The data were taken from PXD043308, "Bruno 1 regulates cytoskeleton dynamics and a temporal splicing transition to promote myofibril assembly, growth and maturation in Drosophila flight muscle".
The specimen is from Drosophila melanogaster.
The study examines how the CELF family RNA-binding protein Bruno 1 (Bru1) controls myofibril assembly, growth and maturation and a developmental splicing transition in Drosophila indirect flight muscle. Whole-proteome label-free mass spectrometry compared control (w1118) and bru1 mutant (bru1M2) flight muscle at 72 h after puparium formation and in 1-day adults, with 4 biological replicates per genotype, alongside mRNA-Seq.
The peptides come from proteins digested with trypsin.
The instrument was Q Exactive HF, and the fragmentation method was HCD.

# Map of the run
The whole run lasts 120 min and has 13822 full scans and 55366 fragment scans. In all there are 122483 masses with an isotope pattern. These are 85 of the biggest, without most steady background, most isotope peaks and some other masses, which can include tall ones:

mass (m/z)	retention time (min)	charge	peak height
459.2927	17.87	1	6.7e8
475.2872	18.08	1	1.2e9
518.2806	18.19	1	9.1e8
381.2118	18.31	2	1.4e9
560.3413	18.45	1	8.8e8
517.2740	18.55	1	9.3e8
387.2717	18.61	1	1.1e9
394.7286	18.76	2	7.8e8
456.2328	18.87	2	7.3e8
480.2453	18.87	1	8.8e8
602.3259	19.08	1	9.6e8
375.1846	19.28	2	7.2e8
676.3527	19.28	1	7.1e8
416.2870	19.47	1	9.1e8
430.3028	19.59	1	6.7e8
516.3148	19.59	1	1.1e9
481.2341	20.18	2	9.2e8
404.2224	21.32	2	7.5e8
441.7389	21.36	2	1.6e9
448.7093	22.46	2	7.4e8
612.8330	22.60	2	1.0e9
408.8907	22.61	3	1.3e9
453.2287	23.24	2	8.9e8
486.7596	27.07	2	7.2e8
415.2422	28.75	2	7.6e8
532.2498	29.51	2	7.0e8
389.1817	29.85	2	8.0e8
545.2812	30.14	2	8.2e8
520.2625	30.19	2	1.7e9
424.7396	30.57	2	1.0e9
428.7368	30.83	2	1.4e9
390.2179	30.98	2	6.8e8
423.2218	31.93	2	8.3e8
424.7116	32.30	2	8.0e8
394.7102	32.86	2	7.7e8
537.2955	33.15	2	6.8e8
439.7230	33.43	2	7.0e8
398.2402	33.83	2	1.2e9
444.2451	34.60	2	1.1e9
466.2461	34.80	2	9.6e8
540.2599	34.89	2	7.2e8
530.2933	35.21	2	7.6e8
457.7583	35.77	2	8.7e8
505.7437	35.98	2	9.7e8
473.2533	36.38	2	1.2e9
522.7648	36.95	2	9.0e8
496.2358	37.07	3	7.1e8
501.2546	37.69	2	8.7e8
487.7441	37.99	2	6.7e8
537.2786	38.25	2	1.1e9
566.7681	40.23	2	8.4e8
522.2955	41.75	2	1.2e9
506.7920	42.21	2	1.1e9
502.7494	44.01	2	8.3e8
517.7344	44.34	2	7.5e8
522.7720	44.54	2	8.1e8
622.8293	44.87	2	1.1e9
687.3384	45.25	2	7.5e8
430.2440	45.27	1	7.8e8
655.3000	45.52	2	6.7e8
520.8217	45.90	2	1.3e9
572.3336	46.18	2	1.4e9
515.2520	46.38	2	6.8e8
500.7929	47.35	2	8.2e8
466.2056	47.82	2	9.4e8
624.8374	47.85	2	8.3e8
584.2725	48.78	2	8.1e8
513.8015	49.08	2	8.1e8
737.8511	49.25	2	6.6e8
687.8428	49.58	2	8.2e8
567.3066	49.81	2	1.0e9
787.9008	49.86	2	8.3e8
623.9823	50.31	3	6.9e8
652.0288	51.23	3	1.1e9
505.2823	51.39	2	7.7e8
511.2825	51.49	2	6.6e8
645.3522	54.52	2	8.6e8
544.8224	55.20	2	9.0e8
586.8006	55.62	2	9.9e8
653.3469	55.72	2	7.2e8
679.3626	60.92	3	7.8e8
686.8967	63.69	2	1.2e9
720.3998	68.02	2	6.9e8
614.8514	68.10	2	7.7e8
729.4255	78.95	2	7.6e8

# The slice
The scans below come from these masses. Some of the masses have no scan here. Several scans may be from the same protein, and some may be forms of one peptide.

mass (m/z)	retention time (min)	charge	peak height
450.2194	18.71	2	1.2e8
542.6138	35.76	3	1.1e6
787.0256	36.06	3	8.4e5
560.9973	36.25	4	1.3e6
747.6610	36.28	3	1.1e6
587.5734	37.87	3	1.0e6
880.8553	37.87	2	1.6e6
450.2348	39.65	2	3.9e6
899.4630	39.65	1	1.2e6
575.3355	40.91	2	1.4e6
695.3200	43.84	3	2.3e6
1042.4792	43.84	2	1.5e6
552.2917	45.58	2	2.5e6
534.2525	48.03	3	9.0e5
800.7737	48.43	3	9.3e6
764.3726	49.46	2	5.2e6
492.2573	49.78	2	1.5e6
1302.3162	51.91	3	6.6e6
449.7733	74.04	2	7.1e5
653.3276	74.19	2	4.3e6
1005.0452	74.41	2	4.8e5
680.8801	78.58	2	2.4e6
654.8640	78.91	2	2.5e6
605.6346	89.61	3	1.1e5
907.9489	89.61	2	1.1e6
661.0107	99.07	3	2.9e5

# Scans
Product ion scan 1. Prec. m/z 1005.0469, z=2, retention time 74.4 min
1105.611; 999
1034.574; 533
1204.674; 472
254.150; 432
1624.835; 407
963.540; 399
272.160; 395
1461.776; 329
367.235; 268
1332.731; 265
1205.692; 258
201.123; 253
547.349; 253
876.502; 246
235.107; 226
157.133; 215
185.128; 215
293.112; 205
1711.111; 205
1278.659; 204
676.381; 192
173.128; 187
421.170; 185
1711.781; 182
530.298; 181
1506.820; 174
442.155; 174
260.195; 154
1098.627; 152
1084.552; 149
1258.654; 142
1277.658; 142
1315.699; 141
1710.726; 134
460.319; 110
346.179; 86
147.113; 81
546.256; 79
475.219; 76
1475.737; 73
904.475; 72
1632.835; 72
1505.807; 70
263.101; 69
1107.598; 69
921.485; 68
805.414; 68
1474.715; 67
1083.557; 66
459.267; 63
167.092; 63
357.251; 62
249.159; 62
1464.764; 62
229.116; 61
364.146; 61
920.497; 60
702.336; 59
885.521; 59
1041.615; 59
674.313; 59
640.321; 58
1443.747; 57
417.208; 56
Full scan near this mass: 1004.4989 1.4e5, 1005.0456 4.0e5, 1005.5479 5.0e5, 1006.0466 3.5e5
What each peak is:
147.113 y1 +K
260.195 y2 +L
460.319 y4 +SL
547.349 y5 +S
676.381 y6 +E
876.502 y8 +SL
963.540 y9 +S
1034.574 y10 +A
1105.611 y11 +A
1204.674 y12 +V
1332.731 y13 +Q
1461.776 y14 +E
1624.835 y15 +Y
185.128 b2 +AI
272.160 b3 +S
805.414 b7
904.475 b8 +V
1443.747 y14-H2O
254.150 b3-H2O
367.235 b4-H2O
530.298 b5-H2O
1315.699 b13-H2O
157.133 a2
173.128 internal-IS-CO
201.123 internal-IS
293.112 internal-YE
421.170 internal-YEQ
Candidates: {"AISIYEQVAASSLESSLLK": "99%"}

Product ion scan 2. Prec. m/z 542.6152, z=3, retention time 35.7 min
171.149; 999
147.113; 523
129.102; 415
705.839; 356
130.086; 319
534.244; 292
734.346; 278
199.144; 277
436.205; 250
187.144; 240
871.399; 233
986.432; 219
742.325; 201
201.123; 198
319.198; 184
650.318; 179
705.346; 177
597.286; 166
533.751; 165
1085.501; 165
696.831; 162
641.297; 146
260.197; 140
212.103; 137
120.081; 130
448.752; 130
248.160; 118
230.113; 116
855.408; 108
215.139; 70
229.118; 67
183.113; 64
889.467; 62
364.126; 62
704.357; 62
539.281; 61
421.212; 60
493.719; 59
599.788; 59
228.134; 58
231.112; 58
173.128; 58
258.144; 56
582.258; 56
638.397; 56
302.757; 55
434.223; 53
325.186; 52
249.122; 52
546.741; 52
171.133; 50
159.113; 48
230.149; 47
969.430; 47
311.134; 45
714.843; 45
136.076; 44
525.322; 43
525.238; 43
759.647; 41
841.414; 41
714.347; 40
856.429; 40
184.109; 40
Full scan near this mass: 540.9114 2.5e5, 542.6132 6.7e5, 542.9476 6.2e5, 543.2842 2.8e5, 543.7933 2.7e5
What each peak is:
147.113 y1 +K
248.160 y2 +T
319.198 y3 +A
434.223 y4 +D
597.286 y5 +Y
734.346 y6 +H
871.399 y7 +H
436.205 y7++
986.432 y8 +D
493.719 y8++
1085.501 y9 +V
650.318 y11++ +TI
714.347 y12++ +Q
199.144 b2 +VV
129.102 y1-H2O
130.086 y1-NH3
230.149 y2-H2O
534.244 y9-H2O++
705.346 y12-H2O++
705.839 y12-NH3++
171.149 a2
187.144 internal-TI-CO
212.103 internal-QT-H2O
215.139 internal-TI
228.134 internal-VQ
230.113 internal-QT
136.076 imm Y
714.843 y12++ isotope
Candidates: {"VVQTIVDHHYDATK": "99%"}

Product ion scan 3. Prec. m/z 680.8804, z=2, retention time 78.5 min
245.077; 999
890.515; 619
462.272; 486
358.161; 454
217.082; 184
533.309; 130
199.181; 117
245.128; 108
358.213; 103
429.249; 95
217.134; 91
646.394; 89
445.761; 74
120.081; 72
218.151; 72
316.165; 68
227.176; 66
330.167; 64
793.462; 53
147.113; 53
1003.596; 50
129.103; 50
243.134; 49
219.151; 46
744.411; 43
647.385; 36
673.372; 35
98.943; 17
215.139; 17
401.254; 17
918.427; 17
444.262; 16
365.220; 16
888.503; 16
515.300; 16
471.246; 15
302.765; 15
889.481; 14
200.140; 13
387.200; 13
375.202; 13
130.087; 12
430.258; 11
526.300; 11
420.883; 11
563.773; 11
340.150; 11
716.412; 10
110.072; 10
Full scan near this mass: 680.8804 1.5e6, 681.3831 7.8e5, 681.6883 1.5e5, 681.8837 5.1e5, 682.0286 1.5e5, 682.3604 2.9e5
What each peak is:
147.113 y1 +K
218.151 y2 +A
365.220 y3 +F
462.272 y4 +P
533.309 y5 +A
646.394 y6 +L
793.462 y7 +F
890.515 y8 +P
445.761 y8++
1003.596 y9 +I
245.077 b2 +DE
358.161 b3 +I
471.246 b4 +I
129.103 y1-H2O
130.087 y1-NH3
200.140 y2-H2O
444.262 y4-H2O
340.150 b3-H2O
217.082 a2
330.167 a3
199.181 internal-II-CO
215.139 internal-EI-CO
217.134 internal-PF-CO
227.176 internal-II
243.134 internal-EI
245.128 internal-PF
316.165 internal-APF
358.213 internal-IPF
387.200 internal-APFA
429.249 internal-PFLA
526.300 internal-PFLAP
673.372 internal-PFLAPF
120.081 imm F
Candidates: {"DEIIPFLAPFAK": "99%"}

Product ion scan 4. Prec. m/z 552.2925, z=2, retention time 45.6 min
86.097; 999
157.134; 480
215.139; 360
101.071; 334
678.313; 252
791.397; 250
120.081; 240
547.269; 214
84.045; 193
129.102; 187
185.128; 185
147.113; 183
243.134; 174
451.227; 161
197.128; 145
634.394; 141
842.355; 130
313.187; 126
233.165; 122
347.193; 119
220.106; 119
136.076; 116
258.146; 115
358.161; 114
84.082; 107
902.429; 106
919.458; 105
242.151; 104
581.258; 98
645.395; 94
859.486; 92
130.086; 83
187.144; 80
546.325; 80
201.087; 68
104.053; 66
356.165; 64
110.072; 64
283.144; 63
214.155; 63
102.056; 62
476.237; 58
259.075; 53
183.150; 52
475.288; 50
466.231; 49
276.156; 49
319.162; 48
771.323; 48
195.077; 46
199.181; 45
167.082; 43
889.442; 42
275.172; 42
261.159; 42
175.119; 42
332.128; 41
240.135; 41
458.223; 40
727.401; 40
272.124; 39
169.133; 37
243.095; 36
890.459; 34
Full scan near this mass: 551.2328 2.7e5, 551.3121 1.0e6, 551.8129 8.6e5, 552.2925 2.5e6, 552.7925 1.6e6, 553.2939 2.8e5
What each peak is:
147.113 y1 +K
276.156 y2 +E
347.193 y3 +A
476.237 y4 +E
547.269 y5 +A
678.313 y6 +M
791.397 y7 +L
919.458 y8 +Q
185.128 b2 +AL
313.187 b3 +Q
129.102 y1-H2O
130.086 y1-NH3
258.146 y2-H2O
458.223 y4-H2O
902.429 y8-NH3
451.227 y8-H2O++
157.134 a2
201.087 internal-AE
214.155 internal-LQ-CO
242.151 internal-LQ
272.124 internal-AEA
332.128 internal-MAE
84.045 imm E-H2O
84.082 imm K-NH3
86.097 imm L/I
101.071 imm Q
102.056 imm E
104.053 imm M
Candidates: {"ALQLMAEAEK": "99%"}
Probably co-isolated: LEDVVASIQK [z=2] - b2 243.134, y2 275.172, b3 358.161, y4 475.288, y5 546.325, y6 645.395, y8 859.486

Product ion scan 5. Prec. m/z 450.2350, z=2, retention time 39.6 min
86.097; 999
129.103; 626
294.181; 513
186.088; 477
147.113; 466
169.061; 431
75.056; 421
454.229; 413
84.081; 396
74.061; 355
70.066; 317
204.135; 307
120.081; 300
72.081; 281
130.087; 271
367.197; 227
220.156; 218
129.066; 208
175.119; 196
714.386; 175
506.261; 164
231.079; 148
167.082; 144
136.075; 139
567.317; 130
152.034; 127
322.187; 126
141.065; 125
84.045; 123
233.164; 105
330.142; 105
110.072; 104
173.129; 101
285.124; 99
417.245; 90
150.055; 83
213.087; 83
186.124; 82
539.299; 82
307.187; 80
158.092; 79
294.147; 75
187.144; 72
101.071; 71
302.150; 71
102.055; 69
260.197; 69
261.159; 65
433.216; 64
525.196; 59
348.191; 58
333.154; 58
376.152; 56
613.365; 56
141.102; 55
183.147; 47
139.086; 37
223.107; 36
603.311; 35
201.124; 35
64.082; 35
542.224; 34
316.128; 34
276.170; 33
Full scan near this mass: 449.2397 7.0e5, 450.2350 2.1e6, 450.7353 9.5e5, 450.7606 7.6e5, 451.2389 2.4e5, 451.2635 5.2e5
What each peak is:
147.113 y1 +K
204.135 y2 +G
367.197 y3 +Y
454.229 y4 +S
567.317 y5 +I
714.386 y6 +F
186.088 b2 +GQ
333.154 b3 +F
129.103 y1-H2O
130.087 y1-NH3
186.124 y2-H2O
169.061 b2-NH3
316.128 b3-NH3
158.092 a2
173.129 internal-IS-CO
201.124 internal-IS
233.164 internal-FI-CO
261.159 internal-FI
348.191 internal-FIS
84.045 imm Q-NH3
84.081 imm K-NH3
86.097 imm L/I
101.071 imm Q
120.081 imm F
136.075 imm Y
Candidates: {"GQFISYGK": "99%"}

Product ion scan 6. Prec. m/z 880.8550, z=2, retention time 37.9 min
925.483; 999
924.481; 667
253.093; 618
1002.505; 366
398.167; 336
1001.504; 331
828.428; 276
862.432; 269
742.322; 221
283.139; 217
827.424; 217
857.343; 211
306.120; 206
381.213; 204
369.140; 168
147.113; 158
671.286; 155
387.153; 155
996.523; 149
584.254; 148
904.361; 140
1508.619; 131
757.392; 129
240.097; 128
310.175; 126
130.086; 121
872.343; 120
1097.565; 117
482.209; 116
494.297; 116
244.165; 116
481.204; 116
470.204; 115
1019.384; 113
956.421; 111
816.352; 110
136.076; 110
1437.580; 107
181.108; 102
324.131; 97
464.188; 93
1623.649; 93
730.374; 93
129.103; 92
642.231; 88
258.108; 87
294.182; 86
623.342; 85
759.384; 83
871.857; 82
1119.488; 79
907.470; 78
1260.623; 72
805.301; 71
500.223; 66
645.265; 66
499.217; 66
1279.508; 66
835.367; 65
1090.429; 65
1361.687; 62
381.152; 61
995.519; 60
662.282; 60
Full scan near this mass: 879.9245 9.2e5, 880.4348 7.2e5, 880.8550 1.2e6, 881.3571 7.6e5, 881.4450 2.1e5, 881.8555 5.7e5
What each peak is:
147.113 y1 +K
310.175 y2 +Y
470.204 y3 +C(cam)
584.254 y4 +N
671.286 y5 +S
742.322 y6 +A
857.343 y7 +D
956.421 y8 +V
1119.488 y9 +Y
1279.508 y10 +C(cam)
1437.580 y12 +GT
1508.619 y13 +A
1623.649 y14 +D
253.093 b2 +HD
324.131 b3 +A
381.152 b4 +G
482.209 b5 +T
642.231 b6 +C(cam)
805.301 b7 +Y
904.361 b8 +V
1019.384 b9 +D
1090.429 b10 +A
129.103 y1-H2O
130.086 y1-NH3
306.120 b3-H2O
464.188 b5-H2O
871.857 precursor-H2O++
872.343 precursor-NH3++
136.076 imm Y
Candidates: {"HDAGTC(cam)YVDASNC(cam)YK": "99%"}

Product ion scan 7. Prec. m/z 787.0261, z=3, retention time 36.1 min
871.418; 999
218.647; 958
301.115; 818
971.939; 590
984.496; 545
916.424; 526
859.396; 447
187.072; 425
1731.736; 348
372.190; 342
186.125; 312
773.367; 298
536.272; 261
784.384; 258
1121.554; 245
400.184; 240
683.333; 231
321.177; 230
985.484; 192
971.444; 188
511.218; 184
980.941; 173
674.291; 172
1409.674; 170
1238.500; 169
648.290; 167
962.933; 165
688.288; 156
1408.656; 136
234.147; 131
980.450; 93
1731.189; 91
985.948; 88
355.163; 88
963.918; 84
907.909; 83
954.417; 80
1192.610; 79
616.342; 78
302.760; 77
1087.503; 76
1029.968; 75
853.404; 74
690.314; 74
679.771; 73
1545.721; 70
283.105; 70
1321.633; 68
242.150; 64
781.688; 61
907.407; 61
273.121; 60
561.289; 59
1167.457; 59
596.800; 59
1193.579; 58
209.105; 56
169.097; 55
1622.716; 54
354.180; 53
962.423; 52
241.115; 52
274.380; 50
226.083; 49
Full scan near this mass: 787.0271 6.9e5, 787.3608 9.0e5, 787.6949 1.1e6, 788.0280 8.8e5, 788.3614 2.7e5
What each peak is:
234.147 y2 +SK
321.177 y3 +S
536.272 y5 +SQ
683.333 y6 +F
784.384 y7 +T
871.418 y8 +S
984.496 y9 +L
1121.554 y10 +H
561.289 y10++
1192.610 y11 +A
596.800 y11++
1321.633 y12 +E
1408.656 y13 +S
1545.721 y14 +H
773.367 y14++
859.396 y16++ +GD
916.424 y17++ +N
980.450 y18++ +Q
1029.968 y19++ +V
187.072 b2 +GE
301.115 b3 +N
400.184 b4 +V
1167.457 b11
1238.500 b12 +A
688.288 b13++ +H
853.404 y8-H2O
907.407 y17-H2O++
907.909 y17-NH3++
971.444 y18-H2O++
971.939 y18-NH3++
283.105 b3-H2O
511.218 b5-NH3
679.771 b13-NH3++
273.121 a3
372.190 a4
209.105 internal-AH
Candidates: {"GENVQNGDHSEAHLSTFSQSSK": "99%"}

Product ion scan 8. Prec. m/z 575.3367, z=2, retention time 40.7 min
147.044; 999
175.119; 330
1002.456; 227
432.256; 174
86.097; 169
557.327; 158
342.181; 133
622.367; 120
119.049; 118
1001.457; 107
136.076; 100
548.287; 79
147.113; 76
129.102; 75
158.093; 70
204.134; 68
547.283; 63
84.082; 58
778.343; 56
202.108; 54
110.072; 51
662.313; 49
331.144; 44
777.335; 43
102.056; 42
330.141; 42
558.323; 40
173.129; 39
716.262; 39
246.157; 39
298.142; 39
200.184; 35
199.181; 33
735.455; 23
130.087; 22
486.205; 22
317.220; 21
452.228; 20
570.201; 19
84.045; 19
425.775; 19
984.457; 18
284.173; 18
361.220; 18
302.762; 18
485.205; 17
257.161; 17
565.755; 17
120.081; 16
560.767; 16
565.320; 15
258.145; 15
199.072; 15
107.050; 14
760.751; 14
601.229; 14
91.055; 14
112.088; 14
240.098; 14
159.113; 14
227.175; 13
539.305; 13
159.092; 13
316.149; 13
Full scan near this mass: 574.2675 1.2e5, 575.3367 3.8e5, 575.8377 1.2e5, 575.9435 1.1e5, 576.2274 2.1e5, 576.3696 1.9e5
What each peak is:
147.113 y1 +K
284.173 y2 +H
622.367 y5 +PIQ
735.455 y6 +L
316.149 b3 +ESV
129.102 y1-H2O
130.087 y1-NH3
199.072 b2-H2O
298.142 b3-H2O
102.056 a1
84.045 imm E-H2O
84.082 imm K-NH3
86.097 imm L/I
110.072 imm H
Candidates: {"ESVVLPIQHK": "75%"}

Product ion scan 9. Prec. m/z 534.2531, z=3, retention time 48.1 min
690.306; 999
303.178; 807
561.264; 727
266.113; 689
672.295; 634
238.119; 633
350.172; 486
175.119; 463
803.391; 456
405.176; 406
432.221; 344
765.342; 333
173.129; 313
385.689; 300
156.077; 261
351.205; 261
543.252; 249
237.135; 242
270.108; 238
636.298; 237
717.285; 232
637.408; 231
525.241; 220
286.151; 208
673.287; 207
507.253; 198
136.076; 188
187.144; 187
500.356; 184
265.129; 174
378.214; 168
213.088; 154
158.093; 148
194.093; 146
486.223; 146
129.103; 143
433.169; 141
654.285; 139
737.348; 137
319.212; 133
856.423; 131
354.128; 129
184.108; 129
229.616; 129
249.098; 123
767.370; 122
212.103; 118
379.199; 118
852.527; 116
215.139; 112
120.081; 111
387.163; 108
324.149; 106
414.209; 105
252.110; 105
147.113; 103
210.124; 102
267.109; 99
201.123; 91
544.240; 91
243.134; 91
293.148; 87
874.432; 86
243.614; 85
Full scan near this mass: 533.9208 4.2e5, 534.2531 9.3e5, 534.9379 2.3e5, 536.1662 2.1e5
What each peak is: nothing assigned
Candidates: no confident match

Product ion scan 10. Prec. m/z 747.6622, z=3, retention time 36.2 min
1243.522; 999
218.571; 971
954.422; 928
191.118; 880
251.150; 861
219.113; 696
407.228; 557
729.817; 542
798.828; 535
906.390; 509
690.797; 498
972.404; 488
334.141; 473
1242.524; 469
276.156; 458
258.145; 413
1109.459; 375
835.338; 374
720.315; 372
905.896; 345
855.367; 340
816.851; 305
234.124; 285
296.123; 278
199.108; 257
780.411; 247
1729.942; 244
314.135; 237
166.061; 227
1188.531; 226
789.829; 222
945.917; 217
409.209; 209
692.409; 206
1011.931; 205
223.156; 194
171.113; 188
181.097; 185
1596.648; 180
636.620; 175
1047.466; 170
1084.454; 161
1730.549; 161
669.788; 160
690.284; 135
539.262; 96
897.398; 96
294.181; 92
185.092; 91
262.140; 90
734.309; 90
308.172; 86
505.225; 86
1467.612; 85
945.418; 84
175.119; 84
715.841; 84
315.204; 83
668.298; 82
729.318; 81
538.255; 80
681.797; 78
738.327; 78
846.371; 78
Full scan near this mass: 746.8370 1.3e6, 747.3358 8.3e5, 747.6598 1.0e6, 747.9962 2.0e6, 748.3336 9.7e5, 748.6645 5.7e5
What each peak is:
276.156 y2 +EK
505.225 y4 +ND
720.315 y6 +SQ
835.338 y7 +D
972.404 y8 +H
1109.459 y9 +H
669.788 y11++ +TQ
1467.612 y12 +E
734.309 y12++
1596.648 y13 +E
798.828 y13++
855.367 y14++ +I
905.896 y15++ +T
954.422 y16++ +P
636.620 y16+++
1011.931 y17++ +D
1047.466 y18++ +A
219.113 b2 +FA
334.141 b3 +D
258.145 y2-H2O
789.829 y13-H2O++
846.371 y14-H2O++
945.418 y16-H2O++
945.917 y16-NH3++
191.118 a2
171.113 internal-PT-CO
181.097 internal-PT-H2O
199.108 internal-PT
296.123 internal-DPT-H2O
314.135 internal-DPT
906.390 y15++ isotope
Candidates: {"FADPTIEETQHHDSQNDEK": "99%"}

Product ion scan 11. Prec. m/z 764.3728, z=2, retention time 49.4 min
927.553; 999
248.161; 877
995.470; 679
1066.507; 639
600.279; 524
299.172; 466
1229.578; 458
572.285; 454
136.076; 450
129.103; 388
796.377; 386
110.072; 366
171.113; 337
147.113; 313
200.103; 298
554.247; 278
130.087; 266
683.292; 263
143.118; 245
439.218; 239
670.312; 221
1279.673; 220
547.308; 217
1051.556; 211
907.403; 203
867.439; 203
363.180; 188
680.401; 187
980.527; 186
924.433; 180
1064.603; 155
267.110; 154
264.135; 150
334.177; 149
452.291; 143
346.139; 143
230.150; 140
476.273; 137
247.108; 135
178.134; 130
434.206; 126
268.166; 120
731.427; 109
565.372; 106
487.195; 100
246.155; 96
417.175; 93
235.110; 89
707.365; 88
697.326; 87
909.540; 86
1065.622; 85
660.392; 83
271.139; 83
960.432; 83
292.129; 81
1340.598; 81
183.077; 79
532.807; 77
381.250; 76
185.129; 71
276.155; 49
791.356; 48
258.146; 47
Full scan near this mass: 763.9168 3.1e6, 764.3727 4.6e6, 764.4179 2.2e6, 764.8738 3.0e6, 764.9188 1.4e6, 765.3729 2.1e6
What each peak is:
147.113 y1 +K
276.155 y2 +E
439.218 y3 +Y
554.247 y4 +D
683.292 y5 +E
796.377 y6 +L
924.433 y7 +Q
995.470 y8 +A
1066.507 y9 +A
1229.578 y10 +Y
171.113 b2 +VA
299.172 b3 +Q
129.103 y1-H2O
130.087 y1-NH3
258.146 y2-H2O
907.403 y7-NH3
1340.598 y11-NH3
670.312 y11-H2O++
143.118 a2
200.103 internal-AQ
235.110 internal-YA
264.135 internal-QY-CO
271.139 internal-AAQ
292.129 internal-QY
434.206 internal-AQYA
136.076 imm Y
Candidates: {"VAQYAAQLEDYEK": "99%"}
Probably co-isolated: LGYEHPVAIALDTK [z=2] - y2 248.161, b3 334.177, y4 476.273, y5 547.308, b5 600.279, y6 660.392, y7 731.427, b8 867.439, y9 927.553, b9 980.527, b10 1051.556, b12 1279.673

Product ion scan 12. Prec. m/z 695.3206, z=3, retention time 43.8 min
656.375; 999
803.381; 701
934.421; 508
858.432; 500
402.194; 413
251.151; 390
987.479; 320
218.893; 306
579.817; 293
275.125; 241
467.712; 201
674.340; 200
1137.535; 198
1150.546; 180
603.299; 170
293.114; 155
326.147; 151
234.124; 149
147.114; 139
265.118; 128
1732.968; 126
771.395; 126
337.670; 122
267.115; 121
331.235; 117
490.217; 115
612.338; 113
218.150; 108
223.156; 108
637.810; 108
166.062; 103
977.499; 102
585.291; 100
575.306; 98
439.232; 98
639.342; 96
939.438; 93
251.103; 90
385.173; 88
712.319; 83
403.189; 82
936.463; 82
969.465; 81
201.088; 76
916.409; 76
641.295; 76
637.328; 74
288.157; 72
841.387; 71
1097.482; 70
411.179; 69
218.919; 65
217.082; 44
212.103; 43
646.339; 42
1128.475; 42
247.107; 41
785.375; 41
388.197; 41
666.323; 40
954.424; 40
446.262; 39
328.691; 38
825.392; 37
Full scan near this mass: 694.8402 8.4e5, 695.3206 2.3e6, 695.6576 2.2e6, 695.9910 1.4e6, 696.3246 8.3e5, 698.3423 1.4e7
What each peak is:
147.114 y1 +K
218.150 y2 +A
331.235 y3 +L
656.375 y6 +PNN
328.691 y6++
771.395 y7 +D
858.432 y8 +S
987.479 y9 +E
1150.546 y10 +Y
641.295 y11++ +M
841.387 y15++
275.125 b2 +HH
403.189 b3 +Q
490.217 b4 +S
603.299 b5 +I
674.340 b6 +A
337.670 b6++
803.381 b7 +E
402.194 b7++
934.421 b8 +M
467.712 b8++
1097.482 b9 +Y
639.342 y6-NH3
969.465 y9-H2O
385.173 b3-H2O
585.291 b5-H2O
785.375 b7-H2O
916.409 b8-H2O
575.306 a5
646.339 a6
201.088 internal-AE
212.103 internal-PN
217.082 internal-ES
265.118 internal-YE-CO
293.114 internal-YE
326.147 internal-PNN
439.232 internal-PNNL
Candidates: {"HHQSIAEMYESDPNNLAK": "99%"}

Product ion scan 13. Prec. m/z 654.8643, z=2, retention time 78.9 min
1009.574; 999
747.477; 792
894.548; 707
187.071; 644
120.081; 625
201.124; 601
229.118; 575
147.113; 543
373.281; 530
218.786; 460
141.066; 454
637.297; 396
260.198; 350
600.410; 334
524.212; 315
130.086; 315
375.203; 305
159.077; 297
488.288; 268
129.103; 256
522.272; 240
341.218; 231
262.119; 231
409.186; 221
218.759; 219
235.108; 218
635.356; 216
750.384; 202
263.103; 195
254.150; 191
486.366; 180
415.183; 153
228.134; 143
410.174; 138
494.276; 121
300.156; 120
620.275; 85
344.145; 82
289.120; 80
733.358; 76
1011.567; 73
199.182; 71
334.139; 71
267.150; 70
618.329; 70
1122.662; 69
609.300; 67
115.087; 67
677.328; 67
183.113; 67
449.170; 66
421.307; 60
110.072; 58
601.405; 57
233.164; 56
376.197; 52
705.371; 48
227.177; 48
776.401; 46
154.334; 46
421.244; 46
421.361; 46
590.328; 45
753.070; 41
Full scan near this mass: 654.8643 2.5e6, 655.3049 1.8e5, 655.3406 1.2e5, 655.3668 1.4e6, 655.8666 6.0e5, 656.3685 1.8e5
What each peak is:
147.113 y1 +K
260.198 y2 +I
373.281 y3 +L
486.366 y4 +I
600.410 y5 +N
747.477 y6 +F
894.548 y7 +F
1009.574 y8 +D
1122.662 y9 +I
187.071 b2 +AD
300.156 b3 +I
415.183 b4 +D
129.103 y1-H2O
130.086 y1-NH3
159.077 a2
199.182 internal-IL-CO
201.124 internal-DI-CO
227.177 internal-IL
228.134 internal-NI
229.118 internal-DI
235.108 internal-DF-CO
262.119 internal-FN
263.103 internal-DF
341.218 internal-NIL
344.145 internal-DID
375.203 internal-FNI
409.186 internal-FFN
410.174 internal-DFF
488.288 internal-FNIL
522.272 internal-FFNI
524.212 internal-DFFN
120.081 imm F
Candidates: {"ADIDFFNILIK": "99%"}

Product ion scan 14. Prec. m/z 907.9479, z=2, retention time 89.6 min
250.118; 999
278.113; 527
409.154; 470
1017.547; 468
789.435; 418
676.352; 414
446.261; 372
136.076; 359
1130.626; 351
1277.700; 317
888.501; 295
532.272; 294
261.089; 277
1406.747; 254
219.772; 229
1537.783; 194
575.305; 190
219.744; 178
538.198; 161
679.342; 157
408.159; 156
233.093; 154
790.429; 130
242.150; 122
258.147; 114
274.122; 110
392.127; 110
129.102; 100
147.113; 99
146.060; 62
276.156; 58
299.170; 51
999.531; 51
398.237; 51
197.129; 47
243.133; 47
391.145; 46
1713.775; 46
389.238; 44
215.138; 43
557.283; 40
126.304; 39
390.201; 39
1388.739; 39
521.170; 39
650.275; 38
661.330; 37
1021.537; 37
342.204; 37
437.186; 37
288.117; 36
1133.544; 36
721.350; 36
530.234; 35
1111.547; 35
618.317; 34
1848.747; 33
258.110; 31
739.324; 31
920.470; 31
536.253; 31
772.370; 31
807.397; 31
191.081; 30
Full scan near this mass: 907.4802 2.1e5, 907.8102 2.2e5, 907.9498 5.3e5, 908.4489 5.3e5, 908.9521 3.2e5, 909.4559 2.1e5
What each peak is:
147.113 y1 +K
276.156 y2 +E
389.238 y3 +L
446.261 y4 +G
575.305 y5 +E
676.352 y6 +T
789.435 y7 +L
888.501 y8 +V
1017.547 y9 +E
1130.626 y10 +L
1277.700 y11 +F
1406.747 y12 +E
1537.783 y13 +M
278.113 b2 +NY
409.154 b3 +M
538.198 b4 +E
129.102 y1-H2O
258.147 y2-H2O
999.531 y9-H2O
1388.739 y12-H2O
261.089 b2-NH3
391.145 b3-H2O
392.127 b3-NH3
521.170 b4-NH3
250.118 a2
197.129 internal-LT-H2O
215.138 internal-LT
243.133 internal-LE
288.117 internal-TEG
342.204 internal-LEV
390.201 internal-EFL
408.159 internal-MEF
136.076 imm Y
Candidates: {"NYMEFLEVLTEGLEK": "99%"}

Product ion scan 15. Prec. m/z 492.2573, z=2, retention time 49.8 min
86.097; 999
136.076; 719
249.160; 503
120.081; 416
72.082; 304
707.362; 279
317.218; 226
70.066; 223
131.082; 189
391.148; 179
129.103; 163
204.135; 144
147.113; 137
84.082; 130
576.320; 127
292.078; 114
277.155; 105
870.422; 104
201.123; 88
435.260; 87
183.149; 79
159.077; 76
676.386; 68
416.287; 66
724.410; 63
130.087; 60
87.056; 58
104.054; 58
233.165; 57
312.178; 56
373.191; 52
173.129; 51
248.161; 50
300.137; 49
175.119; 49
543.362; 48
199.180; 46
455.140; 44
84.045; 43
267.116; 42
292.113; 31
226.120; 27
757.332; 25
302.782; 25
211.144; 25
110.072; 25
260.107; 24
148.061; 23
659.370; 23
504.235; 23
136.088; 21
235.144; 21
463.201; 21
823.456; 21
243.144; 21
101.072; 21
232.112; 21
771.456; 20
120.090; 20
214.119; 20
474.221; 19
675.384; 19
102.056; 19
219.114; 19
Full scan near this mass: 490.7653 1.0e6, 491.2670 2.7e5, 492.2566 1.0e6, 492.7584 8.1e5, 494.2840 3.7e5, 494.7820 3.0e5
What each peak is:
147.113 y1 +K
204.135 y2 +G
317.218 y3 +L
416.287 y4 +V
576.320 y5 +C(cam)
707.362 y6 +M
870.422 y7 +Y
277.155 b2 +LY
129.103 y1-H2O
130.087 y1-NH3
249.160 a2
232.112 internal-C(cam)V-CO
260.107 internal-C(cam)V
292.078 internal-MC(cam)
373.191 internal-C(cam)VL
391.148 internal-MC(cam)V
455.140 internal-YMC(cam)
504.235 internal-MC(cam)VL
72.082 imm V
84.082 imm K-NH3
86.097 imm L/I
104.054 imm M
136.076 imm Y
Candidates: {"LYMC(cam)VLGK": "99%"}

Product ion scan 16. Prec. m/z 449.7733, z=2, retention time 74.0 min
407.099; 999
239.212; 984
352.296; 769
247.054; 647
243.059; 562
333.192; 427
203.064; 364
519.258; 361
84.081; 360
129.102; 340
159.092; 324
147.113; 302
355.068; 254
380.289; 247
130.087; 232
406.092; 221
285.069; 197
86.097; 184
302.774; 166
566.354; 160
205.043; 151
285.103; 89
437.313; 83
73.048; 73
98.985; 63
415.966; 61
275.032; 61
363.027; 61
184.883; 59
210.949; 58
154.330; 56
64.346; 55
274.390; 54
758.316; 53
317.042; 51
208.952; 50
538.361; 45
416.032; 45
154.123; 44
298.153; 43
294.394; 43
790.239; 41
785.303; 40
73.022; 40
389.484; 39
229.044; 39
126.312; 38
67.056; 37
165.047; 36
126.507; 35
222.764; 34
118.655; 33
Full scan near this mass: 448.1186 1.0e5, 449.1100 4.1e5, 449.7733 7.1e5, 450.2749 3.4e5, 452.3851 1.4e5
What each peak is: nothing assigned
Candidates: unknown

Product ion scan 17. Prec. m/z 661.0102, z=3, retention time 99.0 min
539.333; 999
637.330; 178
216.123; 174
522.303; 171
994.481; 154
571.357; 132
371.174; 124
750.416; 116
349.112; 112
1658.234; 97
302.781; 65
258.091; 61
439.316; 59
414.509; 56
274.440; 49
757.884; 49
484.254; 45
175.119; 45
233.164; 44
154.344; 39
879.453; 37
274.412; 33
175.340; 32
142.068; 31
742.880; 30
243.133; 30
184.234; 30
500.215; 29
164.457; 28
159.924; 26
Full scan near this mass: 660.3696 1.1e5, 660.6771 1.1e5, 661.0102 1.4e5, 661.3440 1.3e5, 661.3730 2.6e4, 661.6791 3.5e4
What each peak is:
175.119 y1 +R
522.303 y4 +SFL
637.330 y5 +D
750.416 y6 +I
879.453 y7 +E
994.481 y8 +D
243.133 b2 +IE
500.215 b4 +PC(cam)
371.174 internal-PC(cam)I
Candidates: {"IEPC(cam)IIFIDEIDSFLR via the M+1 peak": "99%"}

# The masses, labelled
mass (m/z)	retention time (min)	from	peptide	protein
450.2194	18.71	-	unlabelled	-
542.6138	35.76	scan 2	VVQTIVDHHYDATK	a variant or close relative of kcc
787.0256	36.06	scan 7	GENVQNGDHSEAHLSTFSQSSK	hts (or a close relative)
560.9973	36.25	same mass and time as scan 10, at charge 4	FADPTIEETQHHDSQNDEK	kcc
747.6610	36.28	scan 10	FADPTIEETQHHDSQNDEK	kcc
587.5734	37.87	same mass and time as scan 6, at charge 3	HDAGTC(cam)YVDASNC(cam)YK	alphaSnap
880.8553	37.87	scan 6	HDAGTC(cam)YVDASNC(cam)YK	alphaSnap
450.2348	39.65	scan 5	GQFISYGK	kcc
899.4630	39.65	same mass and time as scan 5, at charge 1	GQFISYGK	kcc
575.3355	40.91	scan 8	ESVVLPIQHK (uncertain)	nmd, if the peptide is right
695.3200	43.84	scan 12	HHQSIAEMYESDPNNLAK	alphaSnap
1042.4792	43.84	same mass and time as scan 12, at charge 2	HHQSIAEMYESDPNNLAK	alphaSnap
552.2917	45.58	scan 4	ALQLMAEAEK	alphaSnap
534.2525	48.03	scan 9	unlabelled	-
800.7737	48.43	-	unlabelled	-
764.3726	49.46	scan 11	VAQYAAQLEDYEK	alphaSnap
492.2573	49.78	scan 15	LYMC(cam)VLGK	kcc
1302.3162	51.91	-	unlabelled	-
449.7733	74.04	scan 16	unlabelled	-
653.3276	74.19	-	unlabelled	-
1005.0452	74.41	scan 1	AISIYEQVAASSLESSLLK	alphaSnap
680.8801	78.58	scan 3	DEIIPFLAPFAK	kcc
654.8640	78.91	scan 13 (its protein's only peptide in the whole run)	ADIDFFNILIK	RE45108p (Q9VRJ7) (rests on one peptide)
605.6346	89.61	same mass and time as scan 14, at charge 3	NYMEFLEVLTEGLEK	kcc
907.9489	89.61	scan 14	NYMEFLEVLTEGLEK	kcc
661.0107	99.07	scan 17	IEPC(cam)IIFIDEIDSFLR via the M+1 peak	nmd

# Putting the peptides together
- Scans 1, 4, 6, 11 and 12: 5 peptides of Alpha-soluble NSF attachment protein (alphaSnap, Q23983). These scans cover residues 8-17, 77-91, 121-138 and 166-197 of its 292 residues.
- Scans 2, 3, 5, 10, 14 and 15: 6 peptides of Kazachoc, isoform G (kcc, A0A0B4LGD3) or of its close relatives.